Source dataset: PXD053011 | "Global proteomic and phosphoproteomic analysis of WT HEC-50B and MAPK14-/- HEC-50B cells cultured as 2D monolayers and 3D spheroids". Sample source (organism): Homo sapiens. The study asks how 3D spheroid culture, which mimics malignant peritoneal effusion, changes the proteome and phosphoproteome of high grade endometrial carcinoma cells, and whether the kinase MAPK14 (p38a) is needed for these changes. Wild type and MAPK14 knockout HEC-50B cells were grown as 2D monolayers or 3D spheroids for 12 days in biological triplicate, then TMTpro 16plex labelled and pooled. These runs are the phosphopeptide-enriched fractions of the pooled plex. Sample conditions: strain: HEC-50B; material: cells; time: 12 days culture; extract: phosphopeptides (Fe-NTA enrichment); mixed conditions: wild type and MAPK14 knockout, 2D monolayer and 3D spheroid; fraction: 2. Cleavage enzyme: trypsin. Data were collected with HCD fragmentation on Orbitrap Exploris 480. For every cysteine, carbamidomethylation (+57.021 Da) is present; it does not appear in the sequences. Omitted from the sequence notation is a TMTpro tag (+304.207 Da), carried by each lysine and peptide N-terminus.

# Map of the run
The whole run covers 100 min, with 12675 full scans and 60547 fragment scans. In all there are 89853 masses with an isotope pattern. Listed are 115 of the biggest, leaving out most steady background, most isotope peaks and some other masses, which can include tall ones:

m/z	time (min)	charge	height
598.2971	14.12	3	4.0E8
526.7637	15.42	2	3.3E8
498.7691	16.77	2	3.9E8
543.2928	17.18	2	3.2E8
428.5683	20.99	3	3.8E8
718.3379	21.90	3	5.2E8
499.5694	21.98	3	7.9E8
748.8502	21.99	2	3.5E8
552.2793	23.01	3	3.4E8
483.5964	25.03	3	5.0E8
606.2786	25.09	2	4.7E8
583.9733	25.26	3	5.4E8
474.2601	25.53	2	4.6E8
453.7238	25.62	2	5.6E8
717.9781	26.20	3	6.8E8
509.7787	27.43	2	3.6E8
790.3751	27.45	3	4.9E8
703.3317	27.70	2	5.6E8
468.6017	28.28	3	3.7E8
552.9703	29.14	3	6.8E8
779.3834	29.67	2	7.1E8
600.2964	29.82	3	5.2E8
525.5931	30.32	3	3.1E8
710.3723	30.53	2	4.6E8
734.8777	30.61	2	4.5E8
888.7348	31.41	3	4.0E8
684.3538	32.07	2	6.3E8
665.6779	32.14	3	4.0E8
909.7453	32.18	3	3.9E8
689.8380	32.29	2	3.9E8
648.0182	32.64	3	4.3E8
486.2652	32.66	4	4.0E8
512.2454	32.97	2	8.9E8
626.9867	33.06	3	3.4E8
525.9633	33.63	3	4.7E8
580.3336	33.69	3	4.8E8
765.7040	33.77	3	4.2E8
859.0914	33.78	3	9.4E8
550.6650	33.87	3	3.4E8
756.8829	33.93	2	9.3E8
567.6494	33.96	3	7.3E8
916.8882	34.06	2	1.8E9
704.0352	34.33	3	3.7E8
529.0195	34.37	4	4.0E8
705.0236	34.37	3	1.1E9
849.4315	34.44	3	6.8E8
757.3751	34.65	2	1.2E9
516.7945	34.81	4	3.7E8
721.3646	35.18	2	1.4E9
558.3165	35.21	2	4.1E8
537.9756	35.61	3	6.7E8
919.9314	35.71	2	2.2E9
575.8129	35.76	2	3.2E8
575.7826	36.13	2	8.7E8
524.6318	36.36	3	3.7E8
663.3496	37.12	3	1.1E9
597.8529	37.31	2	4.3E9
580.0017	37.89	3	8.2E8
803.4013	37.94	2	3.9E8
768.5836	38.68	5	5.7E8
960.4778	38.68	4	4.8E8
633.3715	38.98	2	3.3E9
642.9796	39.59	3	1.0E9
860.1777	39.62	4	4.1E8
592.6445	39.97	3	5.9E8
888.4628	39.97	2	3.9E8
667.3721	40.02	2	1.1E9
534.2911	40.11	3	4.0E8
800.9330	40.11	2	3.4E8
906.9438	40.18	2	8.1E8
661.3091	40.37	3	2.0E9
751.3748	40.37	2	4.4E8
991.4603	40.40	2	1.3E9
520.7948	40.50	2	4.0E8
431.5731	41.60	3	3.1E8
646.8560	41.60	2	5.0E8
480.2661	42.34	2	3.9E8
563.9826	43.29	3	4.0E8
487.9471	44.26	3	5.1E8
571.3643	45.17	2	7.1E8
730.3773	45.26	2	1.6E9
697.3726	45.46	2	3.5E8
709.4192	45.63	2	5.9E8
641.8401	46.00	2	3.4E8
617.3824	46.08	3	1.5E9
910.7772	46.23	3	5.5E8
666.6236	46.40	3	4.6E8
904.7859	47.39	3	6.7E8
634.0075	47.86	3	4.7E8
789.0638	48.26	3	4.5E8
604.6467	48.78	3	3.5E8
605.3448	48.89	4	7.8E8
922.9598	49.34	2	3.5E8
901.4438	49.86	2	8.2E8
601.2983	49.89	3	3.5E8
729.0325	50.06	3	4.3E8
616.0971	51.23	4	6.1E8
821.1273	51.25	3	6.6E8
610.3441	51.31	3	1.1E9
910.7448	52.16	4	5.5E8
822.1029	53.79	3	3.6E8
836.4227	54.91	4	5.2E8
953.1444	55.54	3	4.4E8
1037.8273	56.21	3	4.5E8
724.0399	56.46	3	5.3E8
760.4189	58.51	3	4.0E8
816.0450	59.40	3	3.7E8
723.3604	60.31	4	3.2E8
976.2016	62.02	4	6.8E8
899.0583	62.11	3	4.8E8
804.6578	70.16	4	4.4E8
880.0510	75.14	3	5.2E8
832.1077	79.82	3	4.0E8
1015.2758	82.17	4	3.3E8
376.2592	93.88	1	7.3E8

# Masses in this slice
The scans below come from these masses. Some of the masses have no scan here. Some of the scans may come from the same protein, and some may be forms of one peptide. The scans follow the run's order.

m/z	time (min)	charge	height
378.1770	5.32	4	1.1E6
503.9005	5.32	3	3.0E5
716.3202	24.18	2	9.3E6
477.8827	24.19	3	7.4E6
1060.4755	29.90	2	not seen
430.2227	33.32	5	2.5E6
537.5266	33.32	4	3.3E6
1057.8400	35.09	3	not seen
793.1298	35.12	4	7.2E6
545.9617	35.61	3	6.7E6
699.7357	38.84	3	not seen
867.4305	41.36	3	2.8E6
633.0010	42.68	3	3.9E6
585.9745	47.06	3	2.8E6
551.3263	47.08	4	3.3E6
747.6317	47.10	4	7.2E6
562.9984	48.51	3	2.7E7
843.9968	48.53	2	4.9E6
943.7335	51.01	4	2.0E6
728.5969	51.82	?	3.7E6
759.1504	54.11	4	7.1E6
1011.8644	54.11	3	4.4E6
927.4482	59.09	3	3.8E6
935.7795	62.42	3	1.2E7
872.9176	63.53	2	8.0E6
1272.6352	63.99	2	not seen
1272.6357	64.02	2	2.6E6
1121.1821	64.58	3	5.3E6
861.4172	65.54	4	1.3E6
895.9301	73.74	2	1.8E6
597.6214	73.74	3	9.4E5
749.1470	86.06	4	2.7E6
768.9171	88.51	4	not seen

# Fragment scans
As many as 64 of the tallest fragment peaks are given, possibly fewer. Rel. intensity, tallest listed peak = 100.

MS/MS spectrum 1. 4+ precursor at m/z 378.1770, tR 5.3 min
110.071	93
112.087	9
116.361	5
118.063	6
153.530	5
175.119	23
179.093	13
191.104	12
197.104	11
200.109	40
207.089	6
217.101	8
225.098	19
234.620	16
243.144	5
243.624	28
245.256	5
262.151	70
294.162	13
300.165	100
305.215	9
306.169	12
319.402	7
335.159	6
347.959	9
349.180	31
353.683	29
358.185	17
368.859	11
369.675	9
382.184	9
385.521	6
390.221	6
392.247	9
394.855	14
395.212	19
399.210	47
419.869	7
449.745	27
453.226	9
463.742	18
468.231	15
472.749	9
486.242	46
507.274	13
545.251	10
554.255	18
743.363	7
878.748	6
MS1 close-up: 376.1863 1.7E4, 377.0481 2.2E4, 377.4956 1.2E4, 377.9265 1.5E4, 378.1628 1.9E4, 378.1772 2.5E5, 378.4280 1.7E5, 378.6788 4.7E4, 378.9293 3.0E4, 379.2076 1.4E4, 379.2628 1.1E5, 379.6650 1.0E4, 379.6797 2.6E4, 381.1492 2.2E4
Best candidate: SDRGS[+79.9663]HSHSR (0.99)
Source protein: Serine/arginine-rich splicing factor 6 (SRSF6, Q13247)
What each peak is: 175.119 y1+, 262.151 y2+, 399.210 y3+, 200.109 y3++, 486.242 y4+, 243.624 y4++, 392.247 b1+, 507.274 b2+, 382.184 y3-NH3+, 191.104 y3-H2O++, 468.231 y4-H2O+, 234.620 y4-H2O++, 453.226 y8-H3PO4++, 395.212 b5-H3PO4++, 463.742 b6-H3PO4++, 353.683 prec-H3PO4++++, 197.104 internal HS-CO, 207.089 internal HS-H2O, 225.098 internal HS, 110.071 imm. H, 112.087 imm. R-NH3, 305.215 whole tag

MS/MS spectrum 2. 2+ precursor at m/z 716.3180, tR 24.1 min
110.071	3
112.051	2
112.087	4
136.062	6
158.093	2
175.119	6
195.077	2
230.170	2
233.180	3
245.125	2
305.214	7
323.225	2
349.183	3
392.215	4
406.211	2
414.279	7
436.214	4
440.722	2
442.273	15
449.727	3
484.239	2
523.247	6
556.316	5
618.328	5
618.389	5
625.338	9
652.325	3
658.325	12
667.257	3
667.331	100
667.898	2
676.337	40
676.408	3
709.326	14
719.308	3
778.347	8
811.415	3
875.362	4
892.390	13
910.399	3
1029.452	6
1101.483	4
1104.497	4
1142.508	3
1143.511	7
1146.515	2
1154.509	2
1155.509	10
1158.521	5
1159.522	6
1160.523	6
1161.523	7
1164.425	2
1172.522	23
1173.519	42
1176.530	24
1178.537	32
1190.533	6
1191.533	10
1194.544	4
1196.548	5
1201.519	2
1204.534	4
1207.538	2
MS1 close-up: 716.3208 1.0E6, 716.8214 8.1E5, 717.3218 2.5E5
Best candidate: HNS[+79.9663]WSSSSR (0.99)
Source protein: Enhancer of mRNA-decapping protein 3 (EDC3, Q96F86)
What each peak is: 175.119 y1+, 349.183 y3+, 436.214 y4+, 523.247 y5+, 709.326 y6+, 442.273 b1+, 556.316 b2+, 158.093 y1-NH3+, 245.125 y2-NH3+, 778.347 y7-H3PO4+, 892.390 y8-H3PO4+, 625.338 b3-H3PO4+, 811.415 b4-H3PO4+, 406.211 b4-H3PO4++, 449.727 b5-H3PO4++, 414.279 a1+, 667.331 prec-H3PO4++, 110.071 imm. H, 112.087 imm. R-NH3, 305.214 whole tag

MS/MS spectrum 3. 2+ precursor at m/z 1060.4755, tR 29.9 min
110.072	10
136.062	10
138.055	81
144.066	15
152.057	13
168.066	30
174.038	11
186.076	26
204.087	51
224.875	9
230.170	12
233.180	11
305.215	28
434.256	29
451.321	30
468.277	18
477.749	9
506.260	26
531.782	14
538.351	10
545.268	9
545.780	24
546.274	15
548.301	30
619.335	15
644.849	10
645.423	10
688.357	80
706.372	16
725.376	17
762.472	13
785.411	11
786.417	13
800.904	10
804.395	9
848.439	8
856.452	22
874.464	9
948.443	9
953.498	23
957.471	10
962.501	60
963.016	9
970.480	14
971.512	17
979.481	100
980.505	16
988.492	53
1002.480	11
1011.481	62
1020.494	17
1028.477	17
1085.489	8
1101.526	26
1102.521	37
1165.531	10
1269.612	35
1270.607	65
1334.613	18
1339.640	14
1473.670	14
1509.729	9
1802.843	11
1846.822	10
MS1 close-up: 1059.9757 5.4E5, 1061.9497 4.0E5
Best candidate: ENASPAPGTTAEEAM[+15.9949]S[+79.9663]R as its M+1 isotope (0.30); alternatively ENASPAPGT[+79.9663]TAEEAM[+15.9949]SR as its M+1 isotope (0.30); alternatively ENASPAPGTT[+79.9663]AEEAM[+15.9949]SR as its M+1 isotope (0.20)
Source protein: Large proline-rich protein BAG6 (BAG6, P46379), if the peptide is right
What each peak is, assuming the first: 434.256 b1+, 548.301 b2+, 619.335 b3+, 706.372 b4+, 874.464 b6+, 971.512 b7+, 1473.670 y15-H3PO4+, 688.357 b4-H2O+, 785.411 b5-H2O+, 856.452 b6-H2O+, 953.498 b7-H2O+, 1846.822 b16-H3PO4+, 305.215 whole tag, 786.417 b5-H2O+ isotope

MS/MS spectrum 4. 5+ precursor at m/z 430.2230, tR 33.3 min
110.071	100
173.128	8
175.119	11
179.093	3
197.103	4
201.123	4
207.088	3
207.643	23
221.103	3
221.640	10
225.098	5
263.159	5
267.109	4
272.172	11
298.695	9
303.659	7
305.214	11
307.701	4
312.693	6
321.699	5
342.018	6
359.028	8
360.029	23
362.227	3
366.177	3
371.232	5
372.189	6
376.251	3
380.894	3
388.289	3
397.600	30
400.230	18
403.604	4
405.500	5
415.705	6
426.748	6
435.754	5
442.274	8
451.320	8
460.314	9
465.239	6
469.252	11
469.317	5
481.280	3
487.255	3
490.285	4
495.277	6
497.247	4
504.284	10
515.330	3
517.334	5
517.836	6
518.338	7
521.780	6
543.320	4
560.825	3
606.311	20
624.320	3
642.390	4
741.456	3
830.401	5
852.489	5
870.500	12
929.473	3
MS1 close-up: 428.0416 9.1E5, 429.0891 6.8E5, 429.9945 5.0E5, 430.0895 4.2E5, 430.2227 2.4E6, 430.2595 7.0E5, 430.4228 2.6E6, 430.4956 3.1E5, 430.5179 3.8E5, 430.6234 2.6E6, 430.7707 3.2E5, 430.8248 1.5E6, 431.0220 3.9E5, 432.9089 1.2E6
Best candidate: HTVVEHLVSHHS[+79.9663]PQR (0.99)
Source protein: Zinc finger protein 362 (ZNF362, Q5T0B9)
What each peak is: 175.119 y1+, 400.230 y3+, 442.274 b1+, 221.640 b1++, 543.320 b2+, 642.390 b3+, 321.699 b3++, 741.456 b4+, 371.232 b4++, 870.500 b5+, 435.754 b5++, 504.284 b6++, 560.825 b7++, 469.252 y4-H3PO4+, 606.311 y5-H3PO4+, 303.659 y5-H3PO4++, 372.189 y6-H3PO4++, 830.401 y7-H3PO4+, 415.705 y7-H3PO4++, 929.473 y8-H3PO4+, 465.239 y8-H3PO4++, 521.780 y9-H3PO4++, 263.159 b2-H2O++, 312.693 b3-H2O++, 362.227 b4-H2O++, 852.489 b5-H2O+, 426.748 b5-H2O++, 495.277 b6-H2O++, 515.330 a2+, 173.128 internal TV-CO, 197.103 internal SH-CO, 201.123 internal TV, 207.088 internal SH-H2O, 225.098 internal SH, 267.109 internal EH, 366.177 internal VEH, 110.071 imm. H, 305.214 whole tag

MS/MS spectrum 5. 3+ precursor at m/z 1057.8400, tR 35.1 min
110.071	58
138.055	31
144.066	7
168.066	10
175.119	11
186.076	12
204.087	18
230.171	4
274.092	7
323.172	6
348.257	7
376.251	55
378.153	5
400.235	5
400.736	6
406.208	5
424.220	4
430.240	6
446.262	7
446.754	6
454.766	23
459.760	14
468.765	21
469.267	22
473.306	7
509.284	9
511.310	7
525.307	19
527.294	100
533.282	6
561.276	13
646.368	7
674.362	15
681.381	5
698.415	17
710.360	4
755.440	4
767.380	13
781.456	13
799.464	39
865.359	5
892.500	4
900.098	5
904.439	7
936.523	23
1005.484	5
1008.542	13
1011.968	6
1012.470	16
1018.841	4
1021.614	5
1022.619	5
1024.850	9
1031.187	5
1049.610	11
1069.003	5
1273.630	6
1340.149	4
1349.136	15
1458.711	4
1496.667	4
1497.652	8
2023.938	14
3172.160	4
Best candidate: APPQTHLPSGASSGTGSASATHGGGS[+79.9663]PPGTR as its M+2 isotope (0.90)
Source protein: Large proline-rich protein BAG6 (BAG6, P46379)
What each peak is: 175.119 y1+, 430.240 y4+, 527.294 y5+, 865.359 y9+, 376.251 b1+, 473.306 b2+, 698.415 b4+, 799.464 b5+, 936.523 b6+, 468.765 b6++, 1049.610 b7+, 525.307 b7++, 681.381 b11++, 509.284 y5-H2O+, 710.360 y8-H3PO4+, 767.380 y9-H3PO4+, 904.439 y10-H3PO4+, 1005.484 y11-H3PO4+, 1011.968 y24-H3PO4++, 781.456 b5-H2O+, 459.760 b6-H2O++, 348.257 a1+, 1021.614 a7+, 323.172 internal PPQ, 424.220 internal PPQT, 561.276 internal PPQTH, 674.362 internal PPQTHL, 110.071 imm. H, 469.267 b6++ isotope, 1012.470 y24-H3PO4++ isotope, 1022.619 a7+ isotope

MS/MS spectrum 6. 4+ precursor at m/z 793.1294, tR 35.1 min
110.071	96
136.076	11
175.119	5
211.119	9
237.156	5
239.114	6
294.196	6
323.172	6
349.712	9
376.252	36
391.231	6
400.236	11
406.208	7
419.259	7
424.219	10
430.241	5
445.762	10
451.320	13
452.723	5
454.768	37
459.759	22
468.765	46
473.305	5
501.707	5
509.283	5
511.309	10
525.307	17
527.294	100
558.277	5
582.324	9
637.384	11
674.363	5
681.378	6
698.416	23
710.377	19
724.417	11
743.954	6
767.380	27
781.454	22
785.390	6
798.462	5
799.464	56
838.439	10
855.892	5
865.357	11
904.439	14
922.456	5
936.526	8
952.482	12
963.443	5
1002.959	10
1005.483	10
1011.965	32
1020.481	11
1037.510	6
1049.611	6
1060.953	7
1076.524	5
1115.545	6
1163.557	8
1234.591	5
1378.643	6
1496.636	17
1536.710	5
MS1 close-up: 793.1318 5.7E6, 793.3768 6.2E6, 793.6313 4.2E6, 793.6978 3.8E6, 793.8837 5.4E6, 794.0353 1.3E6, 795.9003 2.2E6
Best candidate: APPQTHLPSGASSGTGSASATHGGGS[+79.9663]PPGTR (0.99)
Source protein: Large proline-rich protein BAG6 (BAG6, P46379)
What each peak is: 175.119 y1+, 430.241 y4+, 527.294 y5+, 865.357 y9+, 501.707 y10++, 1060.953 y24++, 376.252 b1+, 473.305 b2+, 698.416 b4+, 799.464 b5+, 936.526 b6+, 468.765 b6++, 1049.611 b7+, 525.307 b7++, 681.378 b11++, 509.283 y5-H2O+, 767.380 y9-H3PO4+, 904.439 y10-H3PO4+, 452.723 y10-H3PO4++, 1005.483 y11-H3PO4+, 1076.524 y12-H3PO4+, 1163.557 y13-H3PO4+, 1234.591 y14-H3PO4+, 1378.643 y16-H3PO4+, 1536.710 y18-H3PO4+, 855.892 y20-H3PO4++, 963.443 y23-H3PO4++, 1011.965 y24-H3PO4++, 781.454 b5-H2O+, 459.759 b6-H2O++, 838.439 b15-H2O++, 211.119 internal TH-CO, 239.114 internal TH, 323.172 internal PPQ, 424.219 internal PPQT, 674.363 internal PPQTHL, 110.071 imm. H

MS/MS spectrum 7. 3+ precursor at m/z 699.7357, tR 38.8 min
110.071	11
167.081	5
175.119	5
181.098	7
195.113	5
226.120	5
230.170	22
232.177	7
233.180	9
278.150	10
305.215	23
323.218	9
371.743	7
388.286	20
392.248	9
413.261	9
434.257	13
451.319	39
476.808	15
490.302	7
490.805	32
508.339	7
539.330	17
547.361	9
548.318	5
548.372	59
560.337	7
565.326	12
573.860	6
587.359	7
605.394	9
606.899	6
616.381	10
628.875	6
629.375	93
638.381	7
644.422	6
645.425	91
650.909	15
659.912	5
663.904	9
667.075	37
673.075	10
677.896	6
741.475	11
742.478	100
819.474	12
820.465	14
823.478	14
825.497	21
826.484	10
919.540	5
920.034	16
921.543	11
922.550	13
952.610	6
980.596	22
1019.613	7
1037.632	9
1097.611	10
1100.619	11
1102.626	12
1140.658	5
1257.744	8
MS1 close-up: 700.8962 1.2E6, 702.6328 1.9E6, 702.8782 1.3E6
Best candidate: EGGKPPT[+79.9663]PPPK (0.99)
Source protein: Pleckstrin homology domain-containing family O member 2 (PLEKHO2, Q8TD55)
What each peak is: 451.319 y1+, 548.372 y2+, 645.425 y3+, 323.218 y3++, 742.478 y4+, 371.743 y4++, 434.257 b1+, 980.596 b4+, 490.805 b4++, 539.330 b5++, 413.261 y5-H3PO4++, 1019.613 y7-H3PO4+, 1257.744 b7-H3PO4+, 629.375 b7-H3PO4++, 677.896 b8-H3PO4++, 952.610 a4+, 667.075 prec-H3PO4+++, 195.113 internal PP, 305.215 whole tag

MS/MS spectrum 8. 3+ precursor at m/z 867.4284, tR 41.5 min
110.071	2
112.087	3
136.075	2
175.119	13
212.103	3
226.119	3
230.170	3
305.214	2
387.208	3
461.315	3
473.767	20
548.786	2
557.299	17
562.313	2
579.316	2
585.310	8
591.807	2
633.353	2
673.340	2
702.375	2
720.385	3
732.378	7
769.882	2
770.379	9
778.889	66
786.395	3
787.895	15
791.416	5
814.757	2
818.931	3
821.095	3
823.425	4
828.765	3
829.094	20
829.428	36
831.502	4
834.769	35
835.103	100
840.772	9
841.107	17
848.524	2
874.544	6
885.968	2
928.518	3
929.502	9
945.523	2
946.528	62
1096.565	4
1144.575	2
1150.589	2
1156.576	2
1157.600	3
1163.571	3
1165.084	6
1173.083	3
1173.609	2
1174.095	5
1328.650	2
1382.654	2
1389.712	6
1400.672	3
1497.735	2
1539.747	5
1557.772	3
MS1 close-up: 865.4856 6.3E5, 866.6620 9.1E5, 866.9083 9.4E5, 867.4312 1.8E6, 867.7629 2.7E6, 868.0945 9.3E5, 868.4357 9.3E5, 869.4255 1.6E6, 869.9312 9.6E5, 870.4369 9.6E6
Best candidate: RLQEDPNYS[+79.9663]PQRFPNAQR (0.99)
Source protein: Large proline-rich protein BAG6 (BAG6, P46379)
What each peak is: 175.119 y1+, 585.310 y5+, 732.378 y6+, 557.299 y9++, 461.315 b1+, 831.502 b4+, 946.528 b5+, 473.767 b5++, 579.316 b7++, 1096.565 y9-NH3+, 548.786 y9-NH3++, 591.807 y10-H3PO4++, 673.340 y11-H3PO4++, 778.889 y13-H3PO4++, 928.518 b5-H2O+, 929.502 b5-NH3+, 1389.712 b9-H3PO4+, 885.968 b12-H3PO4++, 834.769 prec-H3PO4+++, 212.103 internal PN, 226.119 internal PQ, 112.087 imm. R-NH3, 136.075 imm. Y, 305.214 whole tag, 835.103 prec-H3PO4+++ isotope

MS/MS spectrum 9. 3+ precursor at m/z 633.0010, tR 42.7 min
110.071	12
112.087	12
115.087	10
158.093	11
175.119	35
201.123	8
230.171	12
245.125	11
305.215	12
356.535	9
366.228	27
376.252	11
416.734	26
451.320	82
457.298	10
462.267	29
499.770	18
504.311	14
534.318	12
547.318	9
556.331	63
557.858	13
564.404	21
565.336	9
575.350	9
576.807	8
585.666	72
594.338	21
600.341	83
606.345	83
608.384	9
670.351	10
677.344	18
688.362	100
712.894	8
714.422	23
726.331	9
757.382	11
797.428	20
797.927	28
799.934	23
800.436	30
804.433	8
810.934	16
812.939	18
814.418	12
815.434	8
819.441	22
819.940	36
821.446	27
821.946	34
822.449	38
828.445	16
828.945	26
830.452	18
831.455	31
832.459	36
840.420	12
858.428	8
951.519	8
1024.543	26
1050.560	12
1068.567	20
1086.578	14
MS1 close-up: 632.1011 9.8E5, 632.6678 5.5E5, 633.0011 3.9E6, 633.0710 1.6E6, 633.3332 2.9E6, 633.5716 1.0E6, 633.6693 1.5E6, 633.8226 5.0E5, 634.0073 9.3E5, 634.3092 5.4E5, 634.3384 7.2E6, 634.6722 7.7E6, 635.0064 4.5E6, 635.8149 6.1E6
Best candidate: AAGARPLTS[+79.9663]PESLSR (0.98)
Source protein: Large proline-rich protein BAG6 (BAG6, P46379)
What each peak is: 175.119 y1+, 462.267 y4+, 688.362 y6+, 376.252 b1+, 504.311 b3+, 575.350 b4+, 366.228 b5++, 158.093 y1-NH3+, 245.125 y2-NH3+, 670.351 y6-H2O+, 757.382 y7-H3PO4+, 858.428 y8-H3PO4+, 1068.567 y10-H3PO4+, 714.422 b5-NH3+, 556.331 b9-H3PO4++, 712.894 b12-H3PO4++, 600.341 prec-H3PO4+++, 112.087 imm. R-NH3, 305.215 whole tag

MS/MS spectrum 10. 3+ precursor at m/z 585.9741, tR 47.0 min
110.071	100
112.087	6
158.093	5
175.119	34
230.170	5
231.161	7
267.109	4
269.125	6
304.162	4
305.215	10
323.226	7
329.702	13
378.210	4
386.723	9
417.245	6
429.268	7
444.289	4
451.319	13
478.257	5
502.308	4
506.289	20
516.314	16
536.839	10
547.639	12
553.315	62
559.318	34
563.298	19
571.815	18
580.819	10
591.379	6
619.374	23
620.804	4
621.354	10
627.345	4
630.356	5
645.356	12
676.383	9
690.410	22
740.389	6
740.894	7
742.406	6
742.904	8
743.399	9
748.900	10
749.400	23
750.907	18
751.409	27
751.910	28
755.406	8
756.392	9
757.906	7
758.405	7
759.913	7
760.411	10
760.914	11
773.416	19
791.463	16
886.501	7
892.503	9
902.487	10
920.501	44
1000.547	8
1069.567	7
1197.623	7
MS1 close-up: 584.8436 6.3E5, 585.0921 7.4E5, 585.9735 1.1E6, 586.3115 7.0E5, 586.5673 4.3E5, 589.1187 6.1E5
Best candidate: RQS[+79.9663]NLQEVLER (0.99)
Source protein: Centriole and centriolar satellite protein OFD1 (OFD1, O75665)
What each peak is: 175.119 y1+, 304.162 y2+, 417.245 y3+, 516.314 y4+, 645.356 y5+, 773.416 y6+, 886.501 y7+, 1000.547 y8+, 231.161 b1++, 620.804 b7++, 158.093 y1-NH3+, 627.345 y5-H2O+, 755.406 y6-H2O+, 756.392 y6-NH3+, 378.210 y6-H2O++, 1069.567 y9-H3PO4+, 1197.623 y10-H3PO4+, 329.702 b3-H3PO4++, 386.723 b4-H3PO4++, 571.815 b7-H3PO4++, 621.354 b8-H3PO4++, 742.406 b10-H3PO4++, 553.315 prec-H3PO4+++, 112.087 imm. R-NH3, 305.215 whole tag, 742.904 b10-H3PO4++ isotope, 743.399 b10-H3PO4++ 2nd isotope

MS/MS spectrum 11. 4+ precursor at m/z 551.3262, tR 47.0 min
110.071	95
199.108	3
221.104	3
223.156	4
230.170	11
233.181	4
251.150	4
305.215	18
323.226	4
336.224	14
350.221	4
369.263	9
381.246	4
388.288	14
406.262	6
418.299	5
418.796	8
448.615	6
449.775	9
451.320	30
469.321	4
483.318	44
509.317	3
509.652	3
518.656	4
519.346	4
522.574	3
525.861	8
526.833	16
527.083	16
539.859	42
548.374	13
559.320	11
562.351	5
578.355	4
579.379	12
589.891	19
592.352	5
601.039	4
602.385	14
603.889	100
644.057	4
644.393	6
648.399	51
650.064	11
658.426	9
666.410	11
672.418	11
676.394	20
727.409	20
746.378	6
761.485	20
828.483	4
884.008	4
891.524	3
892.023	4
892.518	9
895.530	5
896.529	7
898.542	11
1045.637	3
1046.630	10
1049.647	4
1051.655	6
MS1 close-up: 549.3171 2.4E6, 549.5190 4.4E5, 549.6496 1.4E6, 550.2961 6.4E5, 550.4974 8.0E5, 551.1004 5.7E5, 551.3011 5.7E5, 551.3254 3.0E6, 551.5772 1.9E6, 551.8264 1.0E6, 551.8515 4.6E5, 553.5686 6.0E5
Best candidate: KVELQHIS[+79.9663]QK (0.99)
Source protein: Protein DBF4 homolog A (DBF4, Q9UBU7)
What each peak is: 451.320 y1+, 579.379 y2+, 746.378 y3+, 369.263 b1++, 418.796 b2++, 483.318 b3++, 539.859 b4++, 603.889 b5++, 672.418 b6++, 448.615 b6+++, 562.351 y2-NH3+, 648.399 y3-H3PO4+, 761.485 y4-H3PO4+, 381.246 y4-H3PO4++, 898.542 y5-H3PO4+, 449.775 y5-H3PO4++, 526.833 prec-H3PO4++++, 223.156 internal HI-CO, 251.150 internal HI, 110.071 imm. H, 305.215 whole tag, 527.083 prec-H3PO4++++ isotope

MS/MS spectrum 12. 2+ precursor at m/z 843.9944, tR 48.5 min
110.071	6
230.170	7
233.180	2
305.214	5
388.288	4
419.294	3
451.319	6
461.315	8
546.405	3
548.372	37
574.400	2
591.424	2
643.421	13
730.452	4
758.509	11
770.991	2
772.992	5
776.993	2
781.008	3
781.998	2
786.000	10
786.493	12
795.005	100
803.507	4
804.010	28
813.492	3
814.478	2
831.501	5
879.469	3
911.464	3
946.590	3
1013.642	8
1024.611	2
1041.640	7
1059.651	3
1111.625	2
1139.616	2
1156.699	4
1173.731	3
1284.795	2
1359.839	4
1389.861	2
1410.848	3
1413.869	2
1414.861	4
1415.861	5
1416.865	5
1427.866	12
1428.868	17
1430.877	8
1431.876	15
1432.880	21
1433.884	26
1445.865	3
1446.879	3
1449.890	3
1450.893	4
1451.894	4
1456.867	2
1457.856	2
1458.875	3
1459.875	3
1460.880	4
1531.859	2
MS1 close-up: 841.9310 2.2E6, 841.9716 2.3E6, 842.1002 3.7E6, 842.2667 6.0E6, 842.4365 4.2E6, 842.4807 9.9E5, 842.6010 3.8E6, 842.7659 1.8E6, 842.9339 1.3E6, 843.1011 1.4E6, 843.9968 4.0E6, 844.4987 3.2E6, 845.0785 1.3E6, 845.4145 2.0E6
Best candidate: RLS[+79.9663]STPLPK (0.95)
Source protein: Centriole and centriolar satellite protein OFD1 (OFD1, O75665)
What each peak is: 451.319 y1+, 548.372 y2+, 758.509 y4+, 946.590 y6+, 461.315 b1+, 574.400 b2+, 1139.616 b7+, 643.421 b3-H3PO4+, 730.452 b4-H3PO4+, 831.501 b5-H3PO4+, 911.464 b5-H2O+, 1041.640 b7-H3PO4+, 546.405 a2+, 1111.625 a7+, 795.005 prec-H3PO4++, 305.214 whole tag

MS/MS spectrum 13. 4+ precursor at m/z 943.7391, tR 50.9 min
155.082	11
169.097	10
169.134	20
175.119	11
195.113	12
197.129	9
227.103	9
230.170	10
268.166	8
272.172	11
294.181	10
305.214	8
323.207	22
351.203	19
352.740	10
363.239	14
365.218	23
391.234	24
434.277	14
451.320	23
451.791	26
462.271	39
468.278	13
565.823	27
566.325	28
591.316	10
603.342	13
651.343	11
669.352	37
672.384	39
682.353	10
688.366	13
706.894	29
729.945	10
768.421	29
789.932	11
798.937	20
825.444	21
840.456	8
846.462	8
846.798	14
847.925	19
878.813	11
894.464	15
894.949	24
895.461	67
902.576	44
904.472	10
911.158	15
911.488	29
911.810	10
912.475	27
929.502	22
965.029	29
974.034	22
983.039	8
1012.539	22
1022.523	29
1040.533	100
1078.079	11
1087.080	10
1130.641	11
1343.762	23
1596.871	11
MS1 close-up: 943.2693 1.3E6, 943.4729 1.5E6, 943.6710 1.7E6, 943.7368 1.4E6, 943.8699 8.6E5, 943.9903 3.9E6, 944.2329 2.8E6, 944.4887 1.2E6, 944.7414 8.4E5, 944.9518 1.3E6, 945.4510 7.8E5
Best candidate: YGGSVGSQPPPVAPEPGPVPSS[+79.9663]PSQEPPTKR (0.90)
Source protein: UBX domain-containing protein 1 (UBXN1, Q04323)
What each peak is: 175.119 y1+, 902.576 y5+, 451.791 y5++, 1343.762 y9+, 672.384 y9++, 847.925 y12++, 682.353 y16+++, 468.278 b1+, 669.352 b4+, 768.421 b5+, 825.444 b6+, 912.475 b7+, 1040.533 b8+, 706.894 y10-H3PO4++, 1596.871 y12-H3PO4+, 798.937 y12-H3PO4++, 974.034 y16-H3PO4++, 1087.080 y18-H3PO4++, 651.343 b4-H2O+, 894.464 b7-H2O+, 1022.523 b8-H2O+, 1012.539 a8+, 155.082 internal PG, 169.097 internal AP, 169.134 internal PV-CO, 195.113 internal PP, 197.129 internal PV, 227.103 internal PE, 268.166 internal PVA, 294.181 internal PPV, 351.203 internal PGPV, 365.218 internal PPVA, 391.234 internal PPPV, 462.271 internal PPPVA, 591.316 internal PPVAPE, 305.214 whole tag

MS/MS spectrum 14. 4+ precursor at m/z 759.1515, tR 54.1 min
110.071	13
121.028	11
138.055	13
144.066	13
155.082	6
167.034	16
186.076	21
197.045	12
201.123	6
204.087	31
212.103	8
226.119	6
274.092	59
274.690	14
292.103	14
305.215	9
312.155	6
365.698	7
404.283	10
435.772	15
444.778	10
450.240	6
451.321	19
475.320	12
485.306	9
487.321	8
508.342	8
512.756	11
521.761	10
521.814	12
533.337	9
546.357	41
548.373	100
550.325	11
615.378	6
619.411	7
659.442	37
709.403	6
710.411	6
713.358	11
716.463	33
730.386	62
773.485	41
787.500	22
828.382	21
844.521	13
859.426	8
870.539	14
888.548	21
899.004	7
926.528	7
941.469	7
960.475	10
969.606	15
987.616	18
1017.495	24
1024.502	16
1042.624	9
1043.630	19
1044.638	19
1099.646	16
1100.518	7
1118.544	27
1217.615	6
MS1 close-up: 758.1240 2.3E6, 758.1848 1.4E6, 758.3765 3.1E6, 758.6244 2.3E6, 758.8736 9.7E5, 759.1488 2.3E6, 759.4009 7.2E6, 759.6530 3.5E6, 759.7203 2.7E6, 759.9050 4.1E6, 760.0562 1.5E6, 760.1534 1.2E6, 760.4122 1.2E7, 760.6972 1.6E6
Best candidate: VAALQTVGPTAGPAPK and O-linked sugar of composition HexNAc1Hex1NeuAc2 (+947.323 Da), position not fixed by the fragments (0.90)
Source protein: Uncharacterized protein KIAA2013 (KIAA2013, Q8IYS2)
What each peak is: 451.321 y1+, 548.373 y2+, 274.690 y2++, 619.411 y3+, 716.463 y4+, 773.485 y5+, 844.521 y6+, 1042.624 y8+, 521.814 y8++, 1099.646 y9+, 550.325 y9++, 404.283 b1+, 475.320 b2+, 546.357 b3+, 659.442 b4+, 787.500 b5+, 888.548 b6+, 987.616 b7+, 1044.638 b8+, 870.539 b6-H2O+, 969.606 b7-H2O+, 138.055 HexNAc fragment oxonium, 144.066 HexNAc fragment oxonium, 186.076 HexNAc-H2O oxonium, 204.087 HexNAc oxonium, 274.092 NeuAc-H2O oxonium, 292.103 NeuAc oxonium, 1043.630 Y0++, 155.082 internal GP, 201.123 internal TV, 226.119 internal AGP, 305.215 whole tag

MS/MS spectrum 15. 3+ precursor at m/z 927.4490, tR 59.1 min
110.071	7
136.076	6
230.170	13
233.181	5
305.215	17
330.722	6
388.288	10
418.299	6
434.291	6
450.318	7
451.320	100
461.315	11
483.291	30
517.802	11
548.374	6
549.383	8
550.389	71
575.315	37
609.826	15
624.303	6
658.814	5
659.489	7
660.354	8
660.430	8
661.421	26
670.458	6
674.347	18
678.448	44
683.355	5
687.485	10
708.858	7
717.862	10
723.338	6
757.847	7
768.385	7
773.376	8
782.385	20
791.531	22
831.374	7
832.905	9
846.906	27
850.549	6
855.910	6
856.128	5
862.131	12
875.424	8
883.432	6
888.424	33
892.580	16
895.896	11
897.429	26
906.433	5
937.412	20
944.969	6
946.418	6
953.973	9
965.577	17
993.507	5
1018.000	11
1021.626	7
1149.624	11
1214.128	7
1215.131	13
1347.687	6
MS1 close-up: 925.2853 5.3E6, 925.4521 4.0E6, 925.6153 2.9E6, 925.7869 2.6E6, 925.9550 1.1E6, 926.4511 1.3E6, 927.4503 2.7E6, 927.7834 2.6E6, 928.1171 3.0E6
Best candidate: RIIYDS[+79.9663]DS[+79.9663]ESEETLQVK (0.90); alternatively RIIYDS[+79.9663]DSES[+79.9663]EETLQVK (0.05)
Source protein: Replication factor C subunit 1 (RFC1, P35251)
What each peak is, assuming the first: 451.320 y1+, 550.389 y2+, 678.448 y3+, 791.531 y4+, 892.580 y5+, 1021.626 y6+, 461.315 b1+, 687.485 b3+, 850.549 b4+, 965.577 b5+, 483.291 b5++, 624.303 b7++, 434.291 y1-NH3+, 661.421 y3-NH3+, 670.458 b3-NH3+, 517.802 b6-H3PO4++, 1149.624 b7-H3PO4+, 575.315 b7-H3PO4++, 658.814 b8-H3PO4++, 723.338 b9-H3PO4++, 831.374 b11-H3PO4++, 895.896 b12-H3PO4++, 946.418 b13-H3PO4++, 659.489 a3+, 136.076 imm. Y, 305.215 whole tag

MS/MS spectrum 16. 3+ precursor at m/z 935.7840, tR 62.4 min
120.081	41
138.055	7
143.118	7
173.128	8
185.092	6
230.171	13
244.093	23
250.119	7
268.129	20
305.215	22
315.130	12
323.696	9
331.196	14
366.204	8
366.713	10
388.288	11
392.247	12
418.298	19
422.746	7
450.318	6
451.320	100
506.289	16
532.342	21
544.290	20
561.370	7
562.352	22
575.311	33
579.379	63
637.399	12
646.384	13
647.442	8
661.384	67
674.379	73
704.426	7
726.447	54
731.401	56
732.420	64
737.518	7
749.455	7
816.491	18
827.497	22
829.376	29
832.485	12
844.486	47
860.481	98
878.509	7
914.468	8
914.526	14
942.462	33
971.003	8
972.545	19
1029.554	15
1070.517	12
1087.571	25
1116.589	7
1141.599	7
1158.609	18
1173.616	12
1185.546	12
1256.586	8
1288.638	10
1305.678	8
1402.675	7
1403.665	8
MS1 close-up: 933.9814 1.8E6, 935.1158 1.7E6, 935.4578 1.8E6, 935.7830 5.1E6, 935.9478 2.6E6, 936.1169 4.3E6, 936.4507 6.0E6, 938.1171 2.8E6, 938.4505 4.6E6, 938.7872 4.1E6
Best candidate: SNS[+79.9663]VGIQDAFNDGSDSTFQK (0.99)
Source protein: AT-rich interactive domain-containing protein 1A (ARID1A, O14497)
What each peak is: 451.320 y1+, 579.379 y2+, 726.447 y3+, 827.497 y4+, 914.526 y5+, 1029.554 y6+, 1116.589 y7+, 1173.616 y8+, 1288.638 y9+, 1402.675 y10+, 392.247 b1+, 506.289 b2+, 829.376 b5+, 942.462 b6+, 1070.517 b7+, 1185.546 b8+, 1256.586 b9+, 1403.665 b10+, 561.370 y2-H2O+, 562.352 y2-NH3+, 575.311 b3-H3PO4+, 674.379 b4-H3PO4+, 731.401 b5-H3PO4+, 844.486 b6-H3PO4+, 972.545 b7-H3PO4+, 1087.571 b8-H3PO4+, 1158.609 b9-H3PO4+, 1305.678 b10-H3PO4+, 914.468 a6+, 244.093 internal QD, 315.130 internal QDA, 120.081 imm. F, 305.215 whole tag

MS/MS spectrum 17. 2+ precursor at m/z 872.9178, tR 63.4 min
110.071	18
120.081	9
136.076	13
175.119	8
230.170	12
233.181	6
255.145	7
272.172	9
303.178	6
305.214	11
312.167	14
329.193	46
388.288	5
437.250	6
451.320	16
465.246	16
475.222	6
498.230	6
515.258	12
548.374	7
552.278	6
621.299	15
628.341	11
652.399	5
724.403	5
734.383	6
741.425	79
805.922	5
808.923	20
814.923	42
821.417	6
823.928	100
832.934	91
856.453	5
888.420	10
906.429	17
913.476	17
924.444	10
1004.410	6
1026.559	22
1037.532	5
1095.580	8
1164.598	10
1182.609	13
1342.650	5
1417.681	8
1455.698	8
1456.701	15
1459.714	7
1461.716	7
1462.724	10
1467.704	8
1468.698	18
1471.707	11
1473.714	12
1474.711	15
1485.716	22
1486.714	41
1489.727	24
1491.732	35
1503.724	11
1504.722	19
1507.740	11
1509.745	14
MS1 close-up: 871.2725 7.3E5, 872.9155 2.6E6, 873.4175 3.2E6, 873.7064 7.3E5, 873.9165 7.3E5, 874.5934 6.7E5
Best candidate: CSS[+79.9663]LGDLLGEGPR (0.99)
Source protein: Pleckstrin homology domain-containing family O member 2 (PLEKHO2, Q8TD55)
What each peak is: 175.119 y1+, 272.172 y2+, 329.193 y3+, 515.258 y5+, 628.341 y6+, 741.425 y7+, 856.453 y8+, 913.476 y9+, 1026.559 y10+, 465.246 b1+, 552.278 b2+, 1004.410 b6+, 255.145 y2-NH3+, 312.167 y3-NH3+, 498.230 y5-NH3+, 724.403 y7-NH3+, 1095.580 y11-H3PO4+, 1182.609 y12-H3PO4+, 621.299 b3-H3PO4+, 734.383 b4-H3PO4+, 906.429 b6-H3PO4+, 437.250 a1+, 823.928 prec-H3PO4++, 305.214 whole tag

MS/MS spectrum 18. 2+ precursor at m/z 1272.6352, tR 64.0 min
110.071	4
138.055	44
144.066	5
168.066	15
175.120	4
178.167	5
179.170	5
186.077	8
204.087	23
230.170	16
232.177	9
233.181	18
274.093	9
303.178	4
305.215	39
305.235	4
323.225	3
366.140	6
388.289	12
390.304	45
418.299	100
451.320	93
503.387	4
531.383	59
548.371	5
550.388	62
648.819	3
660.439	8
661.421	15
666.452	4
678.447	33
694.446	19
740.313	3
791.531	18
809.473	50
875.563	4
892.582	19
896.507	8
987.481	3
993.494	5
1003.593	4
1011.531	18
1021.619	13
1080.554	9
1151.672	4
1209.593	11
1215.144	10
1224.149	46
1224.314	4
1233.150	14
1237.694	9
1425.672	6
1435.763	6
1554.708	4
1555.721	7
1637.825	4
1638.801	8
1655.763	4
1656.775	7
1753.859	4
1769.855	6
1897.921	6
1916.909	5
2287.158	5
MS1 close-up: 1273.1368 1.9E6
Relative to scan 15, this peptide measures about 236.07 Da lighter. The peaks in common include scan 15's y1+, y2+, y3+, y4+, y5+ and y6+.
Best candidate: IIYDSDS[+79.9663]ESEETLQVK (0.98)
Source protein: Replication factor C subunit 1 (RFC1, P35251)
What each peak is: 451.320 y1+, 550.388 y2+, 678.447 y3+, 791.531 y4+, 892.582 y5+, 1021.619 y6+, 1237.694 y8+, 418.299 b1+, 531.383 b2+, 694.446 b3+, 809.473 b4+, 896.507 b5+, 1011.531 b6+, 660.439 y3-H2O+, 661.421 y3-NH3+, 1435.763 y10-H3PO4+, 1637.825 y12-H3PO4+, 1080.554 b7-H3PO4+, 1209.593 b8-H3PO4+, 1425.672 b10-H3PO4+, 1554.708 b11-H3PO4+, 1655.763 b12-H3PO4+, 390.304 a1+, 503.387 a2+, 666.452 a3+, 305.215 whole tag, 1555.721 b11-H3PO4+ isotope, 1656.775 b12-H3PO4+ isotope

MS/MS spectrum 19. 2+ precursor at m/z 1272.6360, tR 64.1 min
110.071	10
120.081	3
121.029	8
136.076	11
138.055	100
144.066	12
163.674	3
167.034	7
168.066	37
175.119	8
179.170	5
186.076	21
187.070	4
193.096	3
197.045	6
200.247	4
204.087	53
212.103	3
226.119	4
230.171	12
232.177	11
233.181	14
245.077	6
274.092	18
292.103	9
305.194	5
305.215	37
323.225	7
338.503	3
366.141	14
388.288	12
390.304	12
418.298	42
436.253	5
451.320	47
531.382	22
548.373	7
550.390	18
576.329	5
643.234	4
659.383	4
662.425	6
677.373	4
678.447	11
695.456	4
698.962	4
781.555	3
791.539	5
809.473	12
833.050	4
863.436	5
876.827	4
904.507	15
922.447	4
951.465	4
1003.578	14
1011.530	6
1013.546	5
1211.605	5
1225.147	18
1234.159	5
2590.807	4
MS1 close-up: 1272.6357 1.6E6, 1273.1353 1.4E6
Best candidate: IIYDSDSESEET[+79.9663]LQVK (0.35); alternatively IIYDSDS[+79.9663]ESEETLQVK (0.30); alternatively IIYDSDSES[+79.9663]EETLQVK (0.30)
Source protein: Replication factor C subunit 1 (RFC1, P35251)
What each peak is, assuming the first: 451.320 y1+, 550.390 y2+, 678.447 y3+, 418.298 b1+, 531.382 b2+, 809.473 b4+, 1011.530 b6+, 390.304 a1+, 136.076 imm. Y, 305.215 whole tag

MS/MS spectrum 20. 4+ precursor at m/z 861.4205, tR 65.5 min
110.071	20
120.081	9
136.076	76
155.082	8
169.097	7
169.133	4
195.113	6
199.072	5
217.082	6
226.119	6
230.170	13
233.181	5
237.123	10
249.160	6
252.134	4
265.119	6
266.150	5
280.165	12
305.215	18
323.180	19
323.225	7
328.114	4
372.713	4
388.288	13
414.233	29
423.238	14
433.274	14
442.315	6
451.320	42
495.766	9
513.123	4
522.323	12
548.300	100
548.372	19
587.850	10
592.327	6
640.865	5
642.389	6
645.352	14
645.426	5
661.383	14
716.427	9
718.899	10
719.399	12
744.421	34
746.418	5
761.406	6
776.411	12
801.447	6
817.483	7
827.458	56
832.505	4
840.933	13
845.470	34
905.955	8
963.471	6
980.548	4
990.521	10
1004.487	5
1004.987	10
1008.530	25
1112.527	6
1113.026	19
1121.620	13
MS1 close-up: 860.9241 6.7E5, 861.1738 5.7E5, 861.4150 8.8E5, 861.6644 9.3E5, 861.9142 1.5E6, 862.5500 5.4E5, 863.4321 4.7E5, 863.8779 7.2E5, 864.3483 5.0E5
Best candidate: QDPVTYISET[+79.9663]DEEDDFMCKK (0.75); alternatively QDPVTYIS[+79.9663]ETDEEDDFMCKK (0.15)
Source protein: Replication factor C subunit 1 (RFC1, P35251)
What each peak is, assuming the first: 451.320 y1+, 442.315 y2++, 587.850 y4++, 661.383 y5++, 718.899 y6++, 776.411 y7++, 840.933 y8++, 433.274 b1+, 548.300 b2+, 645.352 b3+, 744.421 b4+, 845.470 b5+, 1008.530 b6+, 1121.620 b7+, 1004.487 y11-H3PO4++, 1112.527 y13-H3PO4++, 827.458 b5-H2O+, 990.521 b6-H2O+, 716.427 a4+, 199.072 internal SE-H2O, 217.082 internal SE, 237.123 internal TY-CO, 265.119 internal TY, 513.123 internal SET[+79.9663]D, 120.081 imm. F, 136.076 imm. Y, 305.215 whole tag, 719.399 y6++ isotope, 1004.987 y11-H3PO4++ isotope

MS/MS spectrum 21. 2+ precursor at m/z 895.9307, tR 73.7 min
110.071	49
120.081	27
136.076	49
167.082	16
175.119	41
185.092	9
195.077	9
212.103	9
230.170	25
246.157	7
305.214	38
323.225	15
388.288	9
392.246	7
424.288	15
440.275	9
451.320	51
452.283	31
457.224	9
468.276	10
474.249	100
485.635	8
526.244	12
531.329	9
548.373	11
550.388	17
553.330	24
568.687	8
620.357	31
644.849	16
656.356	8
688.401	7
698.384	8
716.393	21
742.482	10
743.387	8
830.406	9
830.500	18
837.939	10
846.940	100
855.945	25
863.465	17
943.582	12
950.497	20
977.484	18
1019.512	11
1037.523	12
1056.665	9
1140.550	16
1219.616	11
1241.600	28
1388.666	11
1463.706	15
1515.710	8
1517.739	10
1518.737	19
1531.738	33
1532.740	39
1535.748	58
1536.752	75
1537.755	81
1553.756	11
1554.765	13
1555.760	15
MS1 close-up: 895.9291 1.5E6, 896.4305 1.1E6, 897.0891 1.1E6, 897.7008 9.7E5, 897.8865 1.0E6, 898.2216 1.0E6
Best candidate: FTYFSSLS[+79.9663]PMAR (0.99)
Source protein: Uncharacterized protein C1orf198 (C1orf198, Q9H425)
What each peak is: 175.119 y1+, 246.157 y2+, 474.249 y4+, 452.283 b1+, 553.330 b2+, 716.393 b3+, 863.465 b4+, 950.497 b5+, 1037.523 b6+, 457.224 y4-NH3+, 656.356 y6-H3PO4+, 743.387 y7-H3PO4+, 977.484 y9-H3PO4+, 1140.550 y10-H3PO4+, 1241.600 y11-H3PO4+, 698.384 b3-H2O+, 1019.512 b6-H2O+, 424.288 a1+, 688.401 a3+, 846.940 prec-H3PO4++, 120.081 imm. F, 136.076 imm. Y, 305.214 whole tag

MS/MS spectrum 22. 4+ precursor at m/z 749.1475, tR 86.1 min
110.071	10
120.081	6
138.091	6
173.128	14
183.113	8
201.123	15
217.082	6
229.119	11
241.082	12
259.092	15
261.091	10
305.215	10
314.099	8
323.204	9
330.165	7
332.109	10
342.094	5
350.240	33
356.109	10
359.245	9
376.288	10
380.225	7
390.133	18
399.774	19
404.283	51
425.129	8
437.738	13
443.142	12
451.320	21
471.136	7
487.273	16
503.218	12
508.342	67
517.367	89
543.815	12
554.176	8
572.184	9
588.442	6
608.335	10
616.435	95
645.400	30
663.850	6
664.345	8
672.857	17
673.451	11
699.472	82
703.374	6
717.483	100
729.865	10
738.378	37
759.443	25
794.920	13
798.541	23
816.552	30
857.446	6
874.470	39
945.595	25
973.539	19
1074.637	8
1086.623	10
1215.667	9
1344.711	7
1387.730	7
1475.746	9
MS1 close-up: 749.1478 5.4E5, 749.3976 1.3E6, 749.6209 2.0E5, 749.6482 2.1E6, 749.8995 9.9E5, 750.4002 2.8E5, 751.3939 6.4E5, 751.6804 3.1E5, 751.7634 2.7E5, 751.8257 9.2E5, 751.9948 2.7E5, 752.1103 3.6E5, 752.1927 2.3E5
Best candidate: VLVTVEEDDTIMEELVDNHGK (0.99)
Source protein: N-acetylneuraminate-9-phosphate synthase (NANS, Q9NR45)
What each peak is: 451.320 y1+, 508.342 y2+, 645.400 y3+, 323.204 y3++, 759.443 y4+, 380.225 y4++, 874.470 y5+, 437.738 y5++, 973.539 y6+, 487.273 y6++, 1086.623 y7+, 543.815 y7++, 1215.667 y8+, 608.335 y8++, 1344.711 y9+, 672.857 y9++, 1475.746 y10+, 738.378 y10++, 794.920 y11++, 404.283 b1+, 517.367 b2+, 616.435 b3+, 717.483 b4+, 816.552 b5+, 945.595 b6+, 1074.637 b7+, 857.446 y5-NH3+, 663.850 y9-H2O++, 664.345 y9-NH3++, 729.865 y10-NH3++, 699.472 b4-H2O+, 798.541 b5-H2O+, 1387.730 b10-H2O+, 376.288 a1+, 588.442 a3+, 173.128 internal VT-CO, 183.113 internal VT-H2O, 201.123 internal VT, 217.082 internal DT, 229.119 internal VE, 241.082 internal EE-H2O, 259.092 internal EE, 261.091 internal ME, 314.099 internal DDT-H2O, 330.165 internal TVE, 332.109 internal DDT, 390.133 internal MEE, 503.218 internal IMEE, 110.071 imm. H, 305.215 whole tag

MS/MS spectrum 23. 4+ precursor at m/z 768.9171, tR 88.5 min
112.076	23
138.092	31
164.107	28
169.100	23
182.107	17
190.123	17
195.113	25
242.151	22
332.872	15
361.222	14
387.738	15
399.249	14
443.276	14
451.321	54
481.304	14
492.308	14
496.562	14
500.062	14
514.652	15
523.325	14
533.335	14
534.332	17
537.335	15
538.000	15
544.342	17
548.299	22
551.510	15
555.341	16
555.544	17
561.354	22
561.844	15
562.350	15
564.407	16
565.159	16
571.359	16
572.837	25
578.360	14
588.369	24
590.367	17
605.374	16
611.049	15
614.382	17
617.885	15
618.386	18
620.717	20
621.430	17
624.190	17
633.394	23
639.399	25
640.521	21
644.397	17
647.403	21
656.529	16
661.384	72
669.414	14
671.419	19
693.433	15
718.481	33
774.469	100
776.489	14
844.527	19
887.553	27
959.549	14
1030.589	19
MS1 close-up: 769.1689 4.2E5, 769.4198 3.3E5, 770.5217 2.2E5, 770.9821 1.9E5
Best candidate: ENLILQETSVIESLAADGS[+79.9663]PGLK (0.99)
Source protein: Nonsense-mediated mRNA decay factor SMG7 (SMG7, Q92540)
What each peak is: 451.321 y1+, 564.407 y2+, 621.430 y3+, 718.481 y4+, 548.299 b2+, 661.384 b3+, 774.469 b4+, 887.553 b5+, 844.527 y6-H3PO4+, 959.549 y7-H3PO4+, 1030.589 y8-H3PO4+, 633.394 a3+

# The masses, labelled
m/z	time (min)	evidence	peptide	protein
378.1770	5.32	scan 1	SDRGS[+79.9663]HSHSR	SRSF6
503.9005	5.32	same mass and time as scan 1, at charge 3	SDRGS[+79.9663]HSHSR	SRSF6
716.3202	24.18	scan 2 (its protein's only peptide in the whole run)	HNS[+79.9663]WSSSSR	EDC3 (rests on one peptide)
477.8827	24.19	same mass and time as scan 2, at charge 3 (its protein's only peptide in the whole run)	HNS[+79.9663]WSSSSR	EDC3 (rests on one peptide)
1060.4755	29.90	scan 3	ENASPAPGTTAEEAM[+15.9949]S[+79.9663]R as its M+1 isotope (only a guess)	BAG6, if the peptide is right
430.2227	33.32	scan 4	HTVVEHLVSHHS[+79.9663]PQR	ZNF362
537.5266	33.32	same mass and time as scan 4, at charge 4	HTVVEHLVSHHS[+79.9663]PQR	ZNF362
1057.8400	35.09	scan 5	APPQTHLPSGASSGTGSASATHGGGS[+79.9663]PPGTR as its M+2 isotope	BAG6
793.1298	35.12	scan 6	APPQTHLPSGASSGTGSASATHGGGS[+79.9663]PPGTR	BAG6
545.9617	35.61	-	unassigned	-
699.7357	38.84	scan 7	EGGKPPT[+79.9663]PPPK	PLEKHO2
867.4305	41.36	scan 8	RLQEDPNYS[+79.9663]PQRFPNAQR	BAG6
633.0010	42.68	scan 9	AAGARPLTS[+79.9663]PESLSR	BAG6
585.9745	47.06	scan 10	RQS[+79.9663]NLQEVLER	OFD1
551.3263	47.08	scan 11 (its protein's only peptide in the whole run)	KVELQHIS[+79.9663]QK	DBF4 (rests on one peptide)
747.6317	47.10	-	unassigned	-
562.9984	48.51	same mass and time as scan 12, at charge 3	RLS[+79.9663]STPLPK	OFD1
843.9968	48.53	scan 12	RLS[+79.9663]STPLPK	OFD1
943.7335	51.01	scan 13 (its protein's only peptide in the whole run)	YGGSVGSQPPPVAPEPGPVPSS[+79.9663]PSQEPPTKR	UBXN1 (rests on one peptide)
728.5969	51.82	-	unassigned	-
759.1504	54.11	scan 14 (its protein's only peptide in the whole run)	VAALQTVGPTAGPAPK with O-linked sugar of composition HexNAc1Hex1NeuAc2 (+947.323 Da) (unlocalised)	KIAA2013 (rests on one peptide)
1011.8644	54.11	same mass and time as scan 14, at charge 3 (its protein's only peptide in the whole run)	VAALQTVGPTAGPAPK plus O-linked sugar of composition HexNAc1Hex1NeuAc2 (+947.323 Da), site not determined	KIAA2013 (rests on one peptide)
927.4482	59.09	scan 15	RIIYDS[+79.9663]DS[+79.9663]ESEETLQVK (site uncertain)	RFC1
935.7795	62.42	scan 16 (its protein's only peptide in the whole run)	SNS[+79.9663]VGIQDAFNDGSDSTFQK	ARID1A (rests on one peptide)
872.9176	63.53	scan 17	CSS[+79.9663]LGDLLGEGPR	PLEKHO2
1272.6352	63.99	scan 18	IIYDSDS[+79.9663]ESEETLQVK	RFC1
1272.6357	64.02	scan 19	IIYDSDSESEET[+79.9663]LQVK (site uncertain)	RFC1
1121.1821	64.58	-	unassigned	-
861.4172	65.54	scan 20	QDPVTYISET[+79.9663]DEEDDFMCKK (site uncertain)	RFC1
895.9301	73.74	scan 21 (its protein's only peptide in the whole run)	FTYFSSLS[+79.9663]PMAR	C1orf198 (rests on one peptide)
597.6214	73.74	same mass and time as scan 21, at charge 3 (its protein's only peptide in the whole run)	FTYFSSLS[+79.9663]PMAR	C1orf198 (rests on one peptide)
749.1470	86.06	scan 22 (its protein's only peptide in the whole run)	VLVTVEEDDTIMEELVDNHGK	NANS (rests on one peptide)
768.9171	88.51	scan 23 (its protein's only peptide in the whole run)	ENLILQETSVIESLAADGS[+79.9663]PGLK	SMG7 (rests on one peptide)

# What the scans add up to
- Scans 5, 6, 8 and 9: 3 peptides of Large proline-rich protein BAG6 (BAG6, P46379). These scans cover residues 88-118, 1073-1087 and 1109-1126 of its 1132 residues. Scan 3 may belong here too.
- Scans 7 and 17: 2 peptides of Pleckstrin homology domain-containing family O member 2 (PLEKHO2, Q8TD55). These scans cover residues 305-315 and 388-400 of its 490 residues.
- Scans 10 and 12: 2 peptides of Centriole and centriolar satellite protein OFD1 (OFD1, O75665). These scans cover residues 733-741 and 897-907 of its 1012 residues.
- Scans 15, 18, 19 and 20: 3 peptides of Replication factor C subunit 1 (RFC1, P35251). These scans cover residues 64-80 and 101-120 of its 1148 residues.